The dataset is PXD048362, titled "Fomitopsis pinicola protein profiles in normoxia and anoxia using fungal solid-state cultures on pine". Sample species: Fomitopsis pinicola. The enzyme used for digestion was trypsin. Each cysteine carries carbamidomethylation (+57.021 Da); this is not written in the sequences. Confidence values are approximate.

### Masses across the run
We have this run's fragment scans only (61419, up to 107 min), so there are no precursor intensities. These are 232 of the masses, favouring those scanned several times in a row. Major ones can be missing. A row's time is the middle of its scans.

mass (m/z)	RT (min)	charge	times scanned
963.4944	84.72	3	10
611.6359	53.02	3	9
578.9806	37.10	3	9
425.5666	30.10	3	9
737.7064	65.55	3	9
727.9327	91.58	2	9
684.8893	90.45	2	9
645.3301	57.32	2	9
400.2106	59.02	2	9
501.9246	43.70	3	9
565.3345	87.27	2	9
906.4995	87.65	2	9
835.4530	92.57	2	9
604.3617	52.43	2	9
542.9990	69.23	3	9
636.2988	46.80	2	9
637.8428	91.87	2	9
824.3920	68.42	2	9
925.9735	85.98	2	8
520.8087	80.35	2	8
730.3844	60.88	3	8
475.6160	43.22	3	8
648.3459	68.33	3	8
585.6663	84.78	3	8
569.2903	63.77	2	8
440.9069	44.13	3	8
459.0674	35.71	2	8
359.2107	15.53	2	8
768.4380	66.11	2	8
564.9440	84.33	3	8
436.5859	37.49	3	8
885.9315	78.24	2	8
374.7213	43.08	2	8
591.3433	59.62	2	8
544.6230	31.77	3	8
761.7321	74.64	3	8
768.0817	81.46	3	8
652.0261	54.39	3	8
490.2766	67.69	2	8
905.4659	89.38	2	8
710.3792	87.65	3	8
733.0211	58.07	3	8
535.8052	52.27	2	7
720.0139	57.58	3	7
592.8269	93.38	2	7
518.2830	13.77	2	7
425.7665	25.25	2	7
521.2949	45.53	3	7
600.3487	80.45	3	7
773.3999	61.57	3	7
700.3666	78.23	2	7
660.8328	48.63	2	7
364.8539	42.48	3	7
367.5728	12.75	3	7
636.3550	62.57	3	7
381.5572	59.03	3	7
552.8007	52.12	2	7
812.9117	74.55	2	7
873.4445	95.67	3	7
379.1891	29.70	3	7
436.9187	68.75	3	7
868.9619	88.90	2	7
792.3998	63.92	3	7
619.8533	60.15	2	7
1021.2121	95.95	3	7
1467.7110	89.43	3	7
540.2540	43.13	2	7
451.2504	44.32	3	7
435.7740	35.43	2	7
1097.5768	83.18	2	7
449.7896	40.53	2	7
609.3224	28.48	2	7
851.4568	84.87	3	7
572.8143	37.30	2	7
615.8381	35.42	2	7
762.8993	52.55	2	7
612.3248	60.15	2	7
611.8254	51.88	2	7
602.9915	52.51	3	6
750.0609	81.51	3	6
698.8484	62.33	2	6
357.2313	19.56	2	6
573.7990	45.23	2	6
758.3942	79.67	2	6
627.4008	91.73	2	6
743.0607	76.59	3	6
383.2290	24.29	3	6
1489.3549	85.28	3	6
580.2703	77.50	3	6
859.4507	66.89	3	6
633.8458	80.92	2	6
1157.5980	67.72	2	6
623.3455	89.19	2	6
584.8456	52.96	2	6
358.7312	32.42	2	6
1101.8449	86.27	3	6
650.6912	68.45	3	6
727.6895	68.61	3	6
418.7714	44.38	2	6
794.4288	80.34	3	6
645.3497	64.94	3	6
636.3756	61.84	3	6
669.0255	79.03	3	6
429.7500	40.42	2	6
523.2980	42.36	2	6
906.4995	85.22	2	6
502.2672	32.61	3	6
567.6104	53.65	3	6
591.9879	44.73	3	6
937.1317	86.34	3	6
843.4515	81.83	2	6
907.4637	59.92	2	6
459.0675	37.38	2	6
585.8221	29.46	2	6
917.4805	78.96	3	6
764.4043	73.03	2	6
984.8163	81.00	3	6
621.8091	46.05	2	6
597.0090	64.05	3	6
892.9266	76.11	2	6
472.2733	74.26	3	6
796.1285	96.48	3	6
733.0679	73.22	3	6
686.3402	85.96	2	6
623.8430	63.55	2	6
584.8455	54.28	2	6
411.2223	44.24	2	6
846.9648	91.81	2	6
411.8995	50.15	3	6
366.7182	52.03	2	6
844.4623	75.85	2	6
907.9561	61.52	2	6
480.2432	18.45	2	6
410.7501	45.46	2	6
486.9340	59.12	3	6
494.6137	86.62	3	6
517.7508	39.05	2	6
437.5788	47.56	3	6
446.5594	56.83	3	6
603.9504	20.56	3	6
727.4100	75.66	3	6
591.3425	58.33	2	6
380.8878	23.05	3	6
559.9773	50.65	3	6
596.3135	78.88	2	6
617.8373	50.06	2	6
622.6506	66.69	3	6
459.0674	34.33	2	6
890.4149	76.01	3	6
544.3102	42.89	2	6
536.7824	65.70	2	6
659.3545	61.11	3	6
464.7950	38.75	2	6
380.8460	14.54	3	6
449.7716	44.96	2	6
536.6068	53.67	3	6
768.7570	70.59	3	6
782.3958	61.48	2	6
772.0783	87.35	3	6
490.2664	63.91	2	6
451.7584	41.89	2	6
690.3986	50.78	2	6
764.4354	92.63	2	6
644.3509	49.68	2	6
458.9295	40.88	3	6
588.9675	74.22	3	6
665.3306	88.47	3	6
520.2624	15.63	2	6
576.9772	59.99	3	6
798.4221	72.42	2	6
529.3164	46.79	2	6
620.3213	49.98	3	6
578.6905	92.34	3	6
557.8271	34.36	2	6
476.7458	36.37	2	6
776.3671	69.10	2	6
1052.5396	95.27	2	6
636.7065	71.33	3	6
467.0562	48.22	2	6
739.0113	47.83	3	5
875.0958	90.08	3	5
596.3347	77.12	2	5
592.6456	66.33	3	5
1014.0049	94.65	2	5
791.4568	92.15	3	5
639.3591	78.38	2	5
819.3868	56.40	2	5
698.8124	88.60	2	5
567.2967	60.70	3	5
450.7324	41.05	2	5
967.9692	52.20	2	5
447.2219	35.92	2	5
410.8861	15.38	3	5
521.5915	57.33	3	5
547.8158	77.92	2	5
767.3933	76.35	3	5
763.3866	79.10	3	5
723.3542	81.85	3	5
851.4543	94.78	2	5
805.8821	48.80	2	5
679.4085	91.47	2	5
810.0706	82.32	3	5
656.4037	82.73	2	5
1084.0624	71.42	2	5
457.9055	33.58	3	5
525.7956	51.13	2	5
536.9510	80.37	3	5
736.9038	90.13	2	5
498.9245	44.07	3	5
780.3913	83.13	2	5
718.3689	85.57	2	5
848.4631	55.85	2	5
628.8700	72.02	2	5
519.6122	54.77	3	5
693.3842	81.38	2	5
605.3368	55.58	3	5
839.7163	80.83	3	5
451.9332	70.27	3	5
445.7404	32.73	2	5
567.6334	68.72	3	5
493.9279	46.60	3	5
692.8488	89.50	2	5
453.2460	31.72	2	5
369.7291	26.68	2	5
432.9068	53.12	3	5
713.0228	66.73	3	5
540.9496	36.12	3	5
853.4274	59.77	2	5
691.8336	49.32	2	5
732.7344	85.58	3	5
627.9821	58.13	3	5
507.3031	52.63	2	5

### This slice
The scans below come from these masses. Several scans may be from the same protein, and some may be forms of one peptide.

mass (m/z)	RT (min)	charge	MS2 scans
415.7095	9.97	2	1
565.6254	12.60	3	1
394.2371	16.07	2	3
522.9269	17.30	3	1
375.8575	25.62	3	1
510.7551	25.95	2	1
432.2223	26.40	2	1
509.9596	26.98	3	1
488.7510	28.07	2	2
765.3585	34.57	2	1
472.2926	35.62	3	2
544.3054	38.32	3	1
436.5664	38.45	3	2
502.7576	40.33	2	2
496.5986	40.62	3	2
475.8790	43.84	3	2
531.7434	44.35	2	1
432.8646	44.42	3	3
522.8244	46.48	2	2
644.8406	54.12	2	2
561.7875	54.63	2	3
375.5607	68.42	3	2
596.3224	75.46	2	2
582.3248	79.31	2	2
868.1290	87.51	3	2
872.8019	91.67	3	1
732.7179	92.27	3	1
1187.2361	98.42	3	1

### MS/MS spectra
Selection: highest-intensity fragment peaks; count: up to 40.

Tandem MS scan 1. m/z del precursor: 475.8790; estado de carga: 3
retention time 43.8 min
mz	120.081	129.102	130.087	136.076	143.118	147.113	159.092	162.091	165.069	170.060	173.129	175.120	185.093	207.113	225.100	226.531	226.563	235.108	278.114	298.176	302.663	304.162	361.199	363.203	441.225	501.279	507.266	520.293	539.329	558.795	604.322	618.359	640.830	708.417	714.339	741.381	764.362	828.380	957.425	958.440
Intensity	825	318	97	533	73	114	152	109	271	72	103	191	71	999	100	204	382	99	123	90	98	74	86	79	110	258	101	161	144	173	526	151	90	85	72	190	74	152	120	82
Candidate sequences:
1. SFSFENCLHRE: 90%
Protein: Glycoside hydrolase family 5 domain-containing protein (FOMPIDRAFT_127526, S8EBG0, Fomitopsis schrenkii)
Fragment ions:
m/z 120.081: imm(F)
m/z 207.113: a2
m/z 235.108: b2
m/z 304.162: y2
m/z 441.225: y3
m/z 714.339: y5
m/z 828.380: y6
m/z 957.425: y7

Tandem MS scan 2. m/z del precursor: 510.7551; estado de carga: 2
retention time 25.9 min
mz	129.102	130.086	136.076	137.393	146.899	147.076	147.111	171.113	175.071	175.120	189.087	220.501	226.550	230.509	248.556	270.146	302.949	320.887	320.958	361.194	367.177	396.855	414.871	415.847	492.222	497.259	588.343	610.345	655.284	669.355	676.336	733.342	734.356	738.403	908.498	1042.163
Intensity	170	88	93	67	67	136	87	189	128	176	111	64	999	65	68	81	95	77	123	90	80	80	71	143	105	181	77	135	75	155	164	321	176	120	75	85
Candidate sequences:
1. SSLGPM[+15.9949]GLDK: 90%
Protein: T-complex protein 1 subunit alpha (FOMPIDRAFT_1021074, S8ELA9, Fomitopsis schrenkii)
Fragment ions:
m/z 129.102: y1-H2O
m/z 130.086: y1-NH3
m/z 147.076: a2
m/z 147.111: y1
m/z 175.071: b2
m/z 270.146: b3-H2O
m/z 367.177: y7²⁺
m/z 669.355: y7-CH4SO
m/z 676.336: y6
m/z 733.342: y7

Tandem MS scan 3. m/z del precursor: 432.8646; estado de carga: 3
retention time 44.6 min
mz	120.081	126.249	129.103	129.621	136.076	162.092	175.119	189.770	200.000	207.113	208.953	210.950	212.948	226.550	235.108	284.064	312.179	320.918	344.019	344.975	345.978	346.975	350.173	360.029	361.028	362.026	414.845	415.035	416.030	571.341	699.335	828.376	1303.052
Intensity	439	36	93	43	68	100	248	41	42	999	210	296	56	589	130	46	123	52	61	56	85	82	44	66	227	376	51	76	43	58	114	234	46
Compared with scan 1, the neutral mass is about 129.04 Da lighter. Recurring here: that scan's b2. Moved by the same mass: that scan's y2 to 175.119 (y1 here), y3 to 312.179 (y2 here), y6 to 699.335 (y5 here), y7 to 828.376 (y6 here).
Candidate sequences:
1. SFSFENCLHR: 99%
Protein: Glycoside hydrolase family 5 domain-containing protein (FOMPIDRAFT_127526, S8EBG0, Fomitopsis schrenkii)
Fragment ions:
m/z 120.081: imm(F)
m/z 175.119: y1
m/z 207.113: a2
m/z 235.108: b2
m/z 312.179: y2
m/z 350.173: y5²⁺
m/z 699.335: y5
m/z 828.376: y6

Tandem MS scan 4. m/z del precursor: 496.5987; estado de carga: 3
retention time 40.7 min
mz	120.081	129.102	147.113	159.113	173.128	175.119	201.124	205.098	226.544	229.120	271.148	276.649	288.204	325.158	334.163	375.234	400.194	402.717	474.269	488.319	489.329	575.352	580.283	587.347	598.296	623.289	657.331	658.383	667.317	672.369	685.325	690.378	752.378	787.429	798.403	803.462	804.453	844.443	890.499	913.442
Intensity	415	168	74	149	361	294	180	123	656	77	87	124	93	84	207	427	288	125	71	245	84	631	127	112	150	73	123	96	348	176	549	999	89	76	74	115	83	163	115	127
Candidate sequences:
1. NREPTSLDSLSIR: 99%
Protein: Small nuclear ribonucleoprotein Sm D1 (FOMPIDRAFT_1033080, S8DQN3, Fomitopsis schrenkii)
Fragment ions:
m/z 173.128: internal-SL-CO
m/z 175.119: y1
m/z 201.124: internal-SL
m/z 229.120: internal-LD
m/z 271.148: b2
m/z 288.204: y2
m/z 334.163: b6-H2O²⁺
m/z 375.234: y3
m/z 400.194: b3
m/z 488.319: y4
m/z 575.352: y5
m/z 580.283: b5-H2O
m/z 598.296: b5
m/z 657.331: b12²⁺
m/z 667.317: b6-H2O
m/z 672.369: y6-H2O
m/z 685.325: b6
m/z 690.378: y6
m/z 798.403: b7
m/z 803.462: y7
m/z 890.499: y8
m/z 913.442: b8

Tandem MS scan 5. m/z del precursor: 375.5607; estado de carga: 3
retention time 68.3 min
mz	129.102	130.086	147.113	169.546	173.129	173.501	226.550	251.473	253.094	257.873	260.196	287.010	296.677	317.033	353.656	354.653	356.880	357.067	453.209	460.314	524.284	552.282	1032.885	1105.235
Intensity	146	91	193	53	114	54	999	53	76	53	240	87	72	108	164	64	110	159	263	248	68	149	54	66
Candidate sequences:
1. SLHDVLSILK: 99%
Protein: T-complex protein 1 subunit alpha (FOMPIDRAFT_1021074, S8ELA9, Fomitopsis schrenkii)
Fragment ions:
m/z 129.102: y1-H2O
m/z 130.086: y1-NH3
m/z 147.113: y1
m/z 173.129: a2
m/z 260.196: y2
m/z 453.209: b4
m/z 460.314: y4
m/z 524.284: a5
m/z 552.282: b5

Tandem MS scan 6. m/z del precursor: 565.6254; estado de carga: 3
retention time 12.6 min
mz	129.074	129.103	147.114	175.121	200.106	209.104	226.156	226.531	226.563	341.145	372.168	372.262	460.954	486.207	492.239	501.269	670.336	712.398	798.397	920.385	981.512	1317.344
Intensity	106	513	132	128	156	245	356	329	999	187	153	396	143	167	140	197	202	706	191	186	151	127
Candidate sequences:
1. AYHNIAQNAPAGDPKK: 90%
Protein: T-complex protein 1 subunit alpha (FOMPIDRAFT_1021074, S8ELA9, Fomitopsis schrenkii)
Fragment ions:
m/z 129.103: y1-H2O
m/z 147.114: y1
m/z 341.145: internal-PAGD
m/z 372.168: b3
m/z 372.262: y3
m/z 486.207: b4
m/z 492.239: b9²⁺
m/z 670.336: b6
m/z 712.398: y7
m/z 798.397: b7

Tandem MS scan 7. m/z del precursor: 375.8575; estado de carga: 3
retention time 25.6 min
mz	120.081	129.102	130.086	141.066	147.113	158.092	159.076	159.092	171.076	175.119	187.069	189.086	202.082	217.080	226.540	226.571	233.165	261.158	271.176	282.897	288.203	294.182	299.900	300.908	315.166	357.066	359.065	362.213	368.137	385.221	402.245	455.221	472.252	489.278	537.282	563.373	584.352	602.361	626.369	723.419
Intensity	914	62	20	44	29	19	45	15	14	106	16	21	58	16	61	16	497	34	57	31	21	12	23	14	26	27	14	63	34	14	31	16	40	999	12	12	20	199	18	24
Candidate sequences: none found

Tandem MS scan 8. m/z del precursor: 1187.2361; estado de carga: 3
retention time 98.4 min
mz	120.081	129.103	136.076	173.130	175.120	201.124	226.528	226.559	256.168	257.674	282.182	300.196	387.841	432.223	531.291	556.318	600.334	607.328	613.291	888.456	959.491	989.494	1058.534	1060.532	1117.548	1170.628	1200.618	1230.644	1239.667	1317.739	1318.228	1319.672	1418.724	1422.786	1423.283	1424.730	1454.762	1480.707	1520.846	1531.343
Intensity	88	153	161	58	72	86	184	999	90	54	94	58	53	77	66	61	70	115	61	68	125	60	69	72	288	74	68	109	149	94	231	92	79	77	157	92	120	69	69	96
Candidate sequences:
1. ATGGTLVSSLANLEGEESYEASYLGTAEEVVQER: 90%
Protein: T-complex protein 1 subunit alpha (FOMPIDRAFT_1021074, S8ELA9, Fomitopsis schrenkii)
Fragment ions:
m/z 136.076: imm(Y)
m/z 175.120: y1
m/z 432.223: y3
m/z 531.291: y4
m/z 600.334: b7
m/z 888.456: y7
m/z 959.491: y8
m/z 1060.532: y9
m/z 1117.548: y10
m/z 1230.644: y11
m/z 1480.707: y13

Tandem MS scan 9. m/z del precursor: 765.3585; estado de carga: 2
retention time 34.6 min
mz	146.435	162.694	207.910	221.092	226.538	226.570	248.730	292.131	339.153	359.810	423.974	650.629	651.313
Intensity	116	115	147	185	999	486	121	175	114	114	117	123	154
Candidate sequences:
1. GYALNCTVASQAM[+15.9949]K: 60%
Protein: T-complex protein 1 subunit alpha (FOMPIDRAFT_1021074, S8ELA9, Fomitopsis schrenkii), if the peptide is right
Fragment ions:
m/z 221.092: b2
m/z 292.131: b3
m/z 651.313: y6

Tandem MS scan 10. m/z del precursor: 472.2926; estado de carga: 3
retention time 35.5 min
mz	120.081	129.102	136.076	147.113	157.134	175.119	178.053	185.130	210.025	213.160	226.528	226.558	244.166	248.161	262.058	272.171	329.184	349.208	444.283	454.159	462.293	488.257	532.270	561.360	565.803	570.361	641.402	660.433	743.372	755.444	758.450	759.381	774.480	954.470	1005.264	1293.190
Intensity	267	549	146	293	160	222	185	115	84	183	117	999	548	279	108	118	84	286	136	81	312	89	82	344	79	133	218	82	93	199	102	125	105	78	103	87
Candidate sequences:
1. KILASGANVVLTTK: 99%
Protein: T-complex protein 1 subunit alpha (FOMPIDRAFT_1021074, S8ELA9, Fomitopsis schrenkii)
Fragment ions:
m/z 129.102: y1-H2O
m/z 147.113: y1
m/z 248.161: y2
m/z 329.184: internal-LASG
m/z 349.208: y3
m/z 444.283: y4-H2O
m/z 462.293: y4
m/z 561.360: y5
m/z 570.361: b6
m/z 641.402: b7
m/z 660.433: y6
m/z 755.444: b8
m/z 774.480: y7

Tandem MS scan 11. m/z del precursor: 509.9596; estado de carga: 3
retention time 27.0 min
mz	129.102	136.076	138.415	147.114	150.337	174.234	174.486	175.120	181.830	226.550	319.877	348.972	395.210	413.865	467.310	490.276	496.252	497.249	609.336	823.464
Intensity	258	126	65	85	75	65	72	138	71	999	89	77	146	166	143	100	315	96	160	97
Candidate sequences:
1. QKIHPTTIITGYR: 90%
Protein: T-complex protein 1 subunit alpha (FOMPIDRAFT_1021074, S8ELA9, Fomitopsis schrenkii)
Fragment ions:
m/z 136.076: imm(Y)
m/z 175.120: y1
m/z 395.210: y3
m/z 490.276: b4-NH3
m/z 496.252: y4
m/z 609.336: y5
m/z 823.464: y7

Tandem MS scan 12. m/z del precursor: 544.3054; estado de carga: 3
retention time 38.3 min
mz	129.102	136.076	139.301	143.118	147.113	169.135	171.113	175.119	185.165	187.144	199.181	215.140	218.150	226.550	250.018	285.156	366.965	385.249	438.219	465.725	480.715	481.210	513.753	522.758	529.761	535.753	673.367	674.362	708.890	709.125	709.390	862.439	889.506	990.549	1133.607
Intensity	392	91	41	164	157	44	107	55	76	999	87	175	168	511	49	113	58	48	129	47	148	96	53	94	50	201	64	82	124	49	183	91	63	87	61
Candidate sequences:
1. TLAVNAAKDSTELVAK: 90%
Protein: T-complex protein 1 subunit alpha (FOMPIDRAFT_1021074, S8ELA9, Fomitopsis schrenkii)
Fragment ions:
m/z 129.102: y1-H2O
m/z 147.113: y1
m/z 187.144: a2
m/z 215.140: b2
m/z 218.150: y2
m/z 285.156: internal-AVN
m/z 385.249: b4
m/z 673.367: y13²⁺
m/z 708.890: y14²⁺
m/z 709.390: y14²⁺+i
m/z 990.549: y9

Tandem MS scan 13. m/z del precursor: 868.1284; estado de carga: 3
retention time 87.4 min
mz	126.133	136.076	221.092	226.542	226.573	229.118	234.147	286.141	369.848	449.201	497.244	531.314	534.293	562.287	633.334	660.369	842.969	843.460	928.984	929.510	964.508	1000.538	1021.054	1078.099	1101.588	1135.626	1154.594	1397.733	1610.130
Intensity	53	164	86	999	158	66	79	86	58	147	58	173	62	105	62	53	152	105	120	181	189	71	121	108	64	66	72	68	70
Candidate sequences:
1. YGLDLLAGDVRDNVTAGVLEPTVSK: 90%
Protein: T-complex protein 1 subunit alpha (FOMPIDRAFT_1021074, S8ELA9, Fomitopsis schrenkii)
Fragment ions:
m/z 136.076: imm(Y)
m/z 221.092: b2
m/z 234.147: y2
m/z 286.141: internal-GLD
m/z 449.201: b4
m/z 531.314: y5
m/z 534.293: a5
m/z 562.287: b5
m/z 660.369: y6
m/z 842.969: y16²⁺
m/z 928.984: y18²⁺
m/z 964.508: y19²⁺
m/z 1021.054: y20²⁺

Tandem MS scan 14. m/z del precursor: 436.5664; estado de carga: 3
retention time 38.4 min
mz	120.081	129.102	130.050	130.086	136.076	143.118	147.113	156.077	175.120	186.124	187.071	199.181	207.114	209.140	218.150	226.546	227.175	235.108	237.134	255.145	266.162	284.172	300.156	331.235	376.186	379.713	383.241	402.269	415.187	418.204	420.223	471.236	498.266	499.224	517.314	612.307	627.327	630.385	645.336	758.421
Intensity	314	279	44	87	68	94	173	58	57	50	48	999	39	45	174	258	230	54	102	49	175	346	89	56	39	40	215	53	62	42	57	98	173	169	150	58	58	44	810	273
Candidate sequences:
1. GKSFEEIDAIAK: 99%
Protein: Glycoside hydrolase family 5 domain-containing protein (FOMPIDRAFT_127526, S8EBG0, Fomitopsis schrenkii)
Fragment ions:
m/z 120.081: imm(F)
m/z 129.102: y1-H2O
m/z 130.086: y1-NH3
m/z 147.113: y1
m/z 186.124: b2
m/z 218.150: y2
m/z 255.145: b3-H2O
m/z 331.235: y3
m/z 402.269: y4
m/z 420.223: b4
m/z 630.385: y6

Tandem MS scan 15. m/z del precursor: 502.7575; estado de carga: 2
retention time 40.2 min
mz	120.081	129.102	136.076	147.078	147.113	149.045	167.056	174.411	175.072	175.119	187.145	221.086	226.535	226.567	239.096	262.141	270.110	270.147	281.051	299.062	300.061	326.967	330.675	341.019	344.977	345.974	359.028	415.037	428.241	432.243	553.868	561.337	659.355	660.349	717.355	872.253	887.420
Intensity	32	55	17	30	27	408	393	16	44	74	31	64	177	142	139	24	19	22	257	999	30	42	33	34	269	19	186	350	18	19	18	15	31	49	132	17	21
Against scan 2, this peptide measures about 16.00 Da lighter. Recurring here: scan 2's b2 and y1. Shifted by that mass: that scan's y6 to 660.349, y7 to 717.355.
Candidate sequences:
1. SSLGPMGLDK: 90%
Protein: T-complex protein 1 subunit alpha (FOMPIDRAFT_1021074, S8ELA9, Fomitopsis schrenkii)
Fragment ions:
m/z 129.102: y1-H2O
m/z 147.078: a2
m/z 147.113: y1
m/z 175.072: b2
m/z 262.141: y2
m/z 270.147: b3-H2O
m/z 330.675: y6²⁺
m/z 432.243: y4
m/z 660.349: y6
m/z 717.355: y7

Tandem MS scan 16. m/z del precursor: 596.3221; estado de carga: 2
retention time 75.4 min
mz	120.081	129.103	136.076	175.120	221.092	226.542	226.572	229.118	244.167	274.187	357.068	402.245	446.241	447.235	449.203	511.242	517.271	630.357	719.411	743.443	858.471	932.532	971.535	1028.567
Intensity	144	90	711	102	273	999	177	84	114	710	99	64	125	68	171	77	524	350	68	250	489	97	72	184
Candidate sequences:
1. YGLDLLAGDVR: 99%
Protein: T-complex protein 1 subunit alpha (FOMPIDRAFT_1021074, S8ELA9, Fomitopsis schrenkii)
Fragment ions:
m/z 136.076: imm(Y)
m/z 175.120: y1
m/z 221.092: b2
m/z 229.118: internal-LD
m/z 274.187: y2
m/z 446.241: y4
m/z 449.203: b4
m/z 517.271: y5
m/z 630.357: y6
m/z 743.443: y7
m/z 858.471: y8
m/z 971.535: y9
m/z 1028.567: y10

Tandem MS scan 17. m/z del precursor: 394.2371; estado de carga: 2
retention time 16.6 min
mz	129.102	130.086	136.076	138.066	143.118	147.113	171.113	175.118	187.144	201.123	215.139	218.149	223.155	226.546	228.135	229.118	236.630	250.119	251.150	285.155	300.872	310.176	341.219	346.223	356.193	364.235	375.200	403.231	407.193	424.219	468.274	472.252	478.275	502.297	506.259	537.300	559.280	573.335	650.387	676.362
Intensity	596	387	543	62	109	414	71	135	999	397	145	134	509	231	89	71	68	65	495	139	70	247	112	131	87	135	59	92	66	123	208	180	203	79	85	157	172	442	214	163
Relative to scan 12, the neutral mass is about 843.43 Da lighter. Shared peaks include scan 12's b2, y1 and y2.
Candidate sequences:
1. TLAVNAAK: 99%
Protein: T-complex protein 1 subunit alpha (FOMPIDRAFT_1021074, S8ELA9, Fomitopsis schrenkii)
Fragment ions:
m/z 129.102: y1-H2O
m/z 130.086: y1-NH3
m/z 147.113: y1
m/z 187.144: a2
m/z 201.123: y2-NH3
m/z 215.139: b2
m/z 218.149: y2
m/z 285.155: internal-AVN
m/z 356.193: internal-AVNA
m/z 403.231: y4
m/z 502.297: y5
m/z 573.335: y6

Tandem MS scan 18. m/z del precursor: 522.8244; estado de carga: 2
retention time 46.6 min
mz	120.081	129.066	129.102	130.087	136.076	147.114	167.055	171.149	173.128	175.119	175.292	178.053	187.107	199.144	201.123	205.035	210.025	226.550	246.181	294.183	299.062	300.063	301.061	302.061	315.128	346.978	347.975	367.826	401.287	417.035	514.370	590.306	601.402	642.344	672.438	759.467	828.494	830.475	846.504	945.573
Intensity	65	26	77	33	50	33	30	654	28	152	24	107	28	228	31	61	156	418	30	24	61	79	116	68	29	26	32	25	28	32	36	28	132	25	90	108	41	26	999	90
Candidate sequences:
1. VVSSASIILR: 99%
Protein: T-complex protein 1 subunit alpha (FOMPIDRAFT_1021074, S8ELA9, Fomitopsis schrenkii)
Fragment ions:
m/z 171.149: a2
m/z 173.128: internal-SI-CO
m/z 175.119: y1
m/z 187.107: internal-VS
m/z 199.144: b2
m/z 201.123: internal-SI
m/z 401.287: y3
m/z 514.370: y4
m/z 601.402: y5
m/z 672.438: y6
m/z 759.467: y7
m/z 828.494: y8-H2O
m/z 846.504: y8
m/z 945.573: y9

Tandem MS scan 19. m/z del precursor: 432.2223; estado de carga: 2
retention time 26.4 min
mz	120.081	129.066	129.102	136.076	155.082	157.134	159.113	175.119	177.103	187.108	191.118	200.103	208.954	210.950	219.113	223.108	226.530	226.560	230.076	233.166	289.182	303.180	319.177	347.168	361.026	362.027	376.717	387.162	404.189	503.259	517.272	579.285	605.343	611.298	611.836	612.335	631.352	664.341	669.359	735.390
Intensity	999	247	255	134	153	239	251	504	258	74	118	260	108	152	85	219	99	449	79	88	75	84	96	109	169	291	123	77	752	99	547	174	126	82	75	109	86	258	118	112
Candidate sequences:
1. AGAFLGGDR: 99%
Protein: T-complex protein 1 subunit alpha (FOMPIDRAFT_1021074, S8ELA9, Fomitopsis schrenkii)
Fragment ions:
m/z 120.081: imm(F)
m/z 129.066: b2
m/z 175.119: y1
m/z 191.118: internal-AF-CO
m/z 200.103: b3
m/z 219.113: internal-AF
m/z 230.076: internal-GGD
m/z 319.177: a4
m/z 347.168: b4
m/z 387.162: y4-NH3
m/z 404.189: y4
m/z 517.272: b6
m/z 664.341: y6

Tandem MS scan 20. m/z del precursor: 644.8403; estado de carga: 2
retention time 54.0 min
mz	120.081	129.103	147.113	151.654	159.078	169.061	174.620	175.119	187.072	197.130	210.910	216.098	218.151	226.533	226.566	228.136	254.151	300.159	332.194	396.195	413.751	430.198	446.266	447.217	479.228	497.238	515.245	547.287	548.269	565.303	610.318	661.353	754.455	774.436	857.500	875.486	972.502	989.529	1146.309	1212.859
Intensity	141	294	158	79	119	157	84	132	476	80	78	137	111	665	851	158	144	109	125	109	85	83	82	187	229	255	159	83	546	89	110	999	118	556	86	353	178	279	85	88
Candidate sequences:
1. EGLNTILTDNAK: 99%
Protein: Glycoside hydrolase family 5 domain-containing protein (FOMPIDRAFT_127526, S8EBG0, Fomitopsis schrenkii)
Fragment ions:
m/z 129.103: y1-H2O
m/z 147.113: y1
m/z 159.078: a2
m/z 169.061: b2-H2O
m/z 187.072: b2
m/z 216.098: internal-NT
m/z 218.151: y2
m/z 228.136: internal-LN
m/z 300.159: b3
m/z 332.194: y3
m/z 430.198: y4-NH3
m/z 447.217: y4
m/z 497.238: b5-H2O
m/z 515.245: b5
m/z 548.269: y5
m/z 610.318: b6-H2O
m/z 661.353: y6
m/z 774.436: y7
m/z 875.486: y8
m/z 972.502: y9-NH3
m/z 989.529: y9

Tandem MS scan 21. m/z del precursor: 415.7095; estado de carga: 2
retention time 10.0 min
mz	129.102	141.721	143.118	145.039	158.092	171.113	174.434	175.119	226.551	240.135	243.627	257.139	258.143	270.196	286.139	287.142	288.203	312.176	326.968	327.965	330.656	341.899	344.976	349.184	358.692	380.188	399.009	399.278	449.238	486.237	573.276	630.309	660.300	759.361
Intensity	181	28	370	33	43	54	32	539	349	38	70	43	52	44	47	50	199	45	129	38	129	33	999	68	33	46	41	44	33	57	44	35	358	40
Candidate sequences:
1. AVSSHSSR: 99%
Protein: Ferredoxin reductase-like C-terminal NADP-linked domain-containing protein (FOMPIDRAFT_98422, S8EHN2, Fomitopsis schrenkii)
Fragment ions:
m/z 143.118: a2
m/z 158.092: y1-NH3
m/z 171.113: b2
m/z 175.119: y1
m/z 240.135: b3-H2O
m/z 243.627: y4²⁺
m/z 258.143: b3
m/z 287.142: y5²⁺
m/z 330.656: y6²⁺
m/z 349.184: y3
m/z 380.188: y7²⁺
m/z 486.237: y4
m/z 573.276: y5
m/z 660.300: y6
m/z 759.361: y7

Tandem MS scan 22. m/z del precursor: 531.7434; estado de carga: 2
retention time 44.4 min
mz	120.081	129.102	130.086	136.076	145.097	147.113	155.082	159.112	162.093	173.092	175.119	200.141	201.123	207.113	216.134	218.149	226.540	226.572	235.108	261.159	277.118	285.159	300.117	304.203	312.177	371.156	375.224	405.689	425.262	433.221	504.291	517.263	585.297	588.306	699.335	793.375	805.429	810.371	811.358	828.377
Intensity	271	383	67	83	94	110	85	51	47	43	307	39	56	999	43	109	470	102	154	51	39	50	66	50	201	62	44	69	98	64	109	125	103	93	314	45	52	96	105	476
Compared with scan 3, this peptide measures about 234.10 Da lighter. Recurring here: that scan's b2, y1, y2, y5 and y6.
Candidate sequences:
1. SFENCLHR: 99%
Protein: Glycoside hydrolase family 5 domain-containing protein (FOMPIDRAFT_127526, S8EBG0, Fomitopsis schrenkii)
Fragment ions:
m/z 120.081: imm(F)
m/z 175.119: y1
m/z 207.113: a2
m/z 235.108: b2
m/z 277.118: internal-FE
m/z 312.177: y2
m/z 405.689: y6-H2O²⁺
m/z 425.262: y3
m/z 585.297: y4
m/z 699.335: y5
m/z 810.371: y6-H2O
m/z 811.358: y6-NH3
m/z 828.377: y6

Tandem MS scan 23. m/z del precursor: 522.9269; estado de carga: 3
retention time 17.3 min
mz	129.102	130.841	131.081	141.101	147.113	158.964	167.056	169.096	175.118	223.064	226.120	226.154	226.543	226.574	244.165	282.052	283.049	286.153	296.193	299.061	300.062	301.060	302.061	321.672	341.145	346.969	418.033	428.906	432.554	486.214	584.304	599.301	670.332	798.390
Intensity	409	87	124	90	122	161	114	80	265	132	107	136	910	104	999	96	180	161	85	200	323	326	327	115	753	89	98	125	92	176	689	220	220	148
Relative to scan 6, the neutral mass is about 128.10 Da lighter. Shared peaks include that scan's b4, b6, b7 and y1. Moved by the same mass: scan 6's y3 to 244.165 (y2 here), y7 to 584.304 (y6 here).
Candidate sequences:
1. AYHNIAQNAPAGDPK: 99%
Protein: T-complex protein 1 subunit alpha (FOMPIDRAFT_1021074, S8ELA9, Fomitopsis schrenkii)
Fragment ions:
m/z 129.102: y1-H2O
m/z 147.113: y1
m/z 226.120: internal-PAG
m/z 226.154: y2-H2O
m/z 244.165: y2
m/z 341.145: internal-PAGD
m/z 486.214: b4
m/z 584.304: y6
m/z 599.301: b5
m/z 670.332: b6
m/z 798.390: b7

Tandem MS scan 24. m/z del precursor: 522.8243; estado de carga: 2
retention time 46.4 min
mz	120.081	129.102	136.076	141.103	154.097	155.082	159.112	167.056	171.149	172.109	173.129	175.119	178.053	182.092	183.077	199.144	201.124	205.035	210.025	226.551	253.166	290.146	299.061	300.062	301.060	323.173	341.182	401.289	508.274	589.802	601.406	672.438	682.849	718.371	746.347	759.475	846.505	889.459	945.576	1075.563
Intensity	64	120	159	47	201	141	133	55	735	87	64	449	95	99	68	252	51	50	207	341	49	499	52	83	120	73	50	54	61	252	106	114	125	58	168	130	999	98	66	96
The same precursor as scan 18 and at about the same time. The peaks in common include scan 18's b2, y1, y3, y5, y6, y7, y8 and y9.
Candidate sequences:
1. VVSSASIILR: 99%
Protein: T-complex protein 1 subunit alpha (FOMPIDRAFT_1021074, S8ELA9, Fomitopsis schrenkii)
Fragment ions:
m/z 171.149: a2
m/z 173.129: internal-SI-CO
m/z 175.119: y1
m/z 199.144: b2
m/z 201.124: internal-SI
m/z 401.289: y3
m/z 601.406: y5
m/z 672.438: y6
m/z 759.475: y7
m/z 846.505: y8
m/z 945.576: y9

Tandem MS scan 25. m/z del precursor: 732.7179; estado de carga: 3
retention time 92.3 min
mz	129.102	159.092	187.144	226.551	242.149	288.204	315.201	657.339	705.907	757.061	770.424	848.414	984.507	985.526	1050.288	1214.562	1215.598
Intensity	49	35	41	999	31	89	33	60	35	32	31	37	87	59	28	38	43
Candidate sequences:
1. MQLGVQILVDDPNQLEDIR: 90%
Protein: T-complex protein 1 subunit alpha (FOMPIDRAFT_1021074, S8ELA9, Fomitopsis schrenkii)
Fragment ions:
m/z 288.204: y2
m/z 657.339: b6
m/z 770.424: b7
m/z 984.507: y8
m/z 1214.562: y10

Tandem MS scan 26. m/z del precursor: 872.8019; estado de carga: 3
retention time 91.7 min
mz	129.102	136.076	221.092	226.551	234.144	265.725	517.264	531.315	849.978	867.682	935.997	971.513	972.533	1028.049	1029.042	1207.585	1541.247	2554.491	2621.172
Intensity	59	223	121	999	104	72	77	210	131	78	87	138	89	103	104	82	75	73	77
Candidate sequences:
1. YGLDLLAGDVR[+14.0157]DNVTAGVLEPTVSK: 15%
2. YGLDLLAGDVRD[+14.0157]NVTAGVLEPTVSK: 10%
3. YGLDLLAGDVRDNVTAGVLE[+14.0157]PTVSK: 10%
The fragments leave the site open.
Protein: T-complex protein 1 subunit alpha (FOMPIDRAFT_1021074, S8ELA9, Fomitopsis schrenkii), if the peptide is right
Fragment ions for the leading candidate:
m/z 129.102: y1-H2O
m/z 136.076: imm(Y)
m/z 221.092: b2
m/z 234.144: y2
m/z 531.315: y5
m/z 849.978: y16²⁺
m/z 935.997: y18²⁺
m/z 971.513: y19²⁺
m/z 1028.049: y20²⁺

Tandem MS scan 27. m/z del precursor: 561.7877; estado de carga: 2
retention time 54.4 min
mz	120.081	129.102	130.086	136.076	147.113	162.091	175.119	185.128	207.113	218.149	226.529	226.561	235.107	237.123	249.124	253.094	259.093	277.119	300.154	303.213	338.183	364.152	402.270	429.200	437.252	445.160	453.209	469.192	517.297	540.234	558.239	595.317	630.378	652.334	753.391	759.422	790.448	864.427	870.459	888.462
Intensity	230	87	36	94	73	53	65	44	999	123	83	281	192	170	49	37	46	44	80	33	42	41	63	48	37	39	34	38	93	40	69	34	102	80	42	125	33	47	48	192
Compared with scan 14, the neutral mass is about 185.12 Da lighter. Recurring here: scan 14's y1, y2, y4 and y6. Shifted by that mass: scan 14's b4 to 235.107 (b2 here).
Candidate sequences:
1. SFEEIDAIAK: 99%
Protein: Glycoside hydrolase family 5 domain-containing protein (FOMPIDRAFT_127526, S8EBG0, Fomitopsis schrenkii)
Fragment ions:
m/z 120.081: imm(F)
m/z 129.102: y1-H2O
m/z 130.086: y1-NH3
m/z 147.113: y1
m/z 185.128: internal-AI
m/z 207.113: a2
m/z 218.149: y2
m/z 235.107: b2
m/z 249.124: internal-FE-CO
m/z 259.093: internal-EE
m/z 277.119: internal-FE
m/z 300.154: internal-IDA
m/z 364.152: b3
m/z 402.270: y4
m/z 429.200: internal-EIDA
m/z 517.297: y5
m/z 630.378: y6
m/z 759.422: y7
m/z 870.459: y8-H2O
m/z 888.462: y8

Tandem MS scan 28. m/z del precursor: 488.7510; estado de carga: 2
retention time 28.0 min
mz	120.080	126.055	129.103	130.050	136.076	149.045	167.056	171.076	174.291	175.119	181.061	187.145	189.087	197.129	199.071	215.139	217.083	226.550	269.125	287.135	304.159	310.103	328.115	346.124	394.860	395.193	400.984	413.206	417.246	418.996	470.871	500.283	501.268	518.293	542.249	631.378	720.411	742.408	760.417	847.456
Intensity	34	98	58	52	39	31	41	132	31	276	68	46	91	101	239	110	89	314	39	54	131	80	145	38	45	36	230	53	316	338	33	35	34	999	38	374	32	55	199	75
Candidate sequences:
1. ESEITLER: 99%
Protein: T-complex protein 1 subunit alpha (FOMPIDRAFT_1021074, S8ELA9, Fomitopsis schrenkii)
Fragment ions:
m/z 175.119: y1
m/z 187.145: internal-IT-CO
m/z 189.087: a2
m/z 197.129: internal-IT-H2O
m/z 199.071: b2-H2O
m/z 215.139: internal-IT
m/z 217.083: b2
m/z 287.135: y2-NH3
m/z 304.159: y2
m/z 328.115: b3-H2O
m/z 346.124: b3
m/z 417.246: y3
m/z 500.283: y4-H2O
m/z 501.268: y4-NH3
m/z 518.293: y4
m/z 542.249: b5-H2O
m/z 631.378: y5
m/z 742.408: y6-H2O
m/z 760.417: y6
m/z 847.456: y7

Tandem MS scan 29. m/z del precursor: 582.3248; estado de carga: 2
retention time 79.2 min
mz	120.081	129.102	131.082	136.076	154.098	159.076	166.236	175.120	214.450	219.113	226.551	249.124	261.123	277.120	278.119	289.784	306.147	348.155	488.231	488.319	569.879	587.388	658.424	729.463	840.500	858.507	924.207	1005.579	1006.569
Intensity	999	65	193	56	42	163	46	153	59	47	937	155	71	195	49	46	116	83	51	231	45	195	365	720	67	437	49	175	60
Candidate sequences:
1. SAFEAAVSLLR: 99%
Protein: T-complex protein 1 subunit alpha (FOMPIDRAFT_1021074, S8ELA9, Fomitopsis schrenkii)
Fragment ions:
m/z 120.081: imm(F)
m/z 131.082: a2
m/z 159.076: b2
m/z 175.120: y1
m/z 219.113: internal-AF
m/z 249.124: internal-FE-CO
m/z 277.120: internal-FE
m/z 306.147: b3
m/z 348.155: internal-AFE
m/z 488.319: y4
m/z 587.388: y5
m/z 658.424: y6
m/z 729.463: y7
m/z 840.500: y8-H2O
m/z 858.507: y8
m/z 1005.579: y9

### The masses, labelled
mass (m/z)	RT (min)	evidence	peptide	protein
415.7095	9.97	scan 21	AVSSHSSR	Ferredoxin reductase-like C-terminal NADP-linked domain-containing protein (S8EHN2)
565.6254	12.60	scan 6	AYHNIAQNAPAGDPKK	T-complex protein 1 subunit alpha (S8ELA9)
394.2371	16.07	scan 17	TLAVNAAK	T-complex protein 1 subunit alpha (S8ELA9)
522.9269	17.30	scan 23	AYHNIAQNAPAGDPK	T-complex protein 1 subunit alpha (S8ELA9)
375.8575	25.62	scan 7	unknown	-
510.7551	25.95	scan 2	SSLGPM[+15.9949]GLDK	T-complex protein 1 subunit alpha (S8ELA9)
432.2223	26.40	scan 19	AGAFLGGDR	T-complex protein 1 subunit alpha (S8ELA9)
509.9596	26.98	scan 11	QKIHPTTIITGYR	T-complex protein 1 subunit alpha (S8ELA9)
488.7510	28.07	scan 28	ESEITLER	T-complex protein 1 subunit alpha (S8ELA9)
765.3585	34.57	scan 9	GYALNCTVASQAM[+15.9949]K (uncertain)	T-complex protein 1 subunit alpha (S8ELA9), if the peptide is right
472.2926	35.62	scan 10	KILASGANVVLTTK	T-complex protein 1 subunit alpha (S8ELA9)
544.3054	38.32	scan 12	TLAVNAAKDSTELVAK	T-complex protein 1 subunit alpha (S8ELA9)
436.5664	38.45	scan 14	GKSFEEIDAIAK	Glycoside hydrolase family 5 domain-containing protein (S8EBG0)
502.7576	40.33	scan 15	SSLGPMGLDK	T-complex protein 1 subunit alpha (S8ELA9)
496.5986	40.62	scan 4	NREPTSLDSLSIR	Small nuclear ribonucleoprotein Sm D1 (S8DQN3)
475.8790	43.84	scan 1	SFSFENCLHRE	Glycoside hydrolase family 5 domain-containing protein (S8EBG0)
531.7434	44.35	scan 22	SFENCLHR	Glycoside hydrolase family 5 domain-containing protein (S8EBG0)
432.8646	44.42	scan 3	SFSFENCLHR	Glycoside hydrolase family 5 domain-containing protein (S8EBG0)
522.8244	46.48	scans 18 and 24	VVSSASIILR	T-complex protein 1 subunit alpha (S8ELA9)
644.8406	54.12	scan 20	EGLNTILTDNAK	Glycoside hydrolase family 5 domain-containing protein (S8EBG0)
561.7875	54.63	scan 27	SFEEIDAIAK	Glycoside hydrolase family 5 domain-containing protein (S8EBG0)
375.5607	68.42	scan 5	SLHDVLSILK	T-complex protein 1 subunit alpha (S8ELA9)
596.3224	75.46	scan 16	YGLDLLAGDVR	T-complex protein 1 subunit alpha (S8ELA9)
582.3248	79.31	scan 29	SAFEAAVSLLR	T-complex protein 1 subunit alpha (S8ELA9)
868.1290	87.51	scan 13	YGLDLLAGDVRDNVTAGVLEPTVSK	T-complex protein 1 subunit alpha (S8ELA9)
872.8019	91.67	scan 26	YGLDLLAGDVR[+14.0157]DNVTAGVLEPTVSK (only a guess)	T-complex protein 1 subunit alpha (S8ELA9), if the peptide is right
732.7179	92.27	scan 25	MQLGVQILVDDPNQLEDIR	T-complex protein 1 subunit alpha (S8ELA9)
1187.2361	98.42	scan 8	ATGGTLVSSLANLEGEESYEASYLGTAEEVVQER	T-complex protein 1 subunit alpha (S8ELA9)

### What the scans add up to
- Scans 1, 3, 14, 20, 22 and 27: 6 peptides of Glycoside hydrolase family 5 domain-containing protein (FOMPIDRAFT_127526, S8EBG0, Fomitopsis schrenkii). These scans cover residues 437-470 of its 474 residues.
- Scans 2, 5, 6, 8, 10, 11, 12, 13, 15, 16, 17, 18, 19, 23, 24, 25, 28 and 29: 16 peptides of T-complex protein 1 subunit alpha (FOMPIDRAFT_1021074, S8ELA9, Fomitopsis schrenkii). These scans cover residues 8-16, 39-48, 115-127, 251-269, 272-279, 282-295, 327-360, 374-383, 396-405, 456-471, 474-489, 494-518 and 524-534 of its 554 residues. Scans 9 and 26 may belong here too.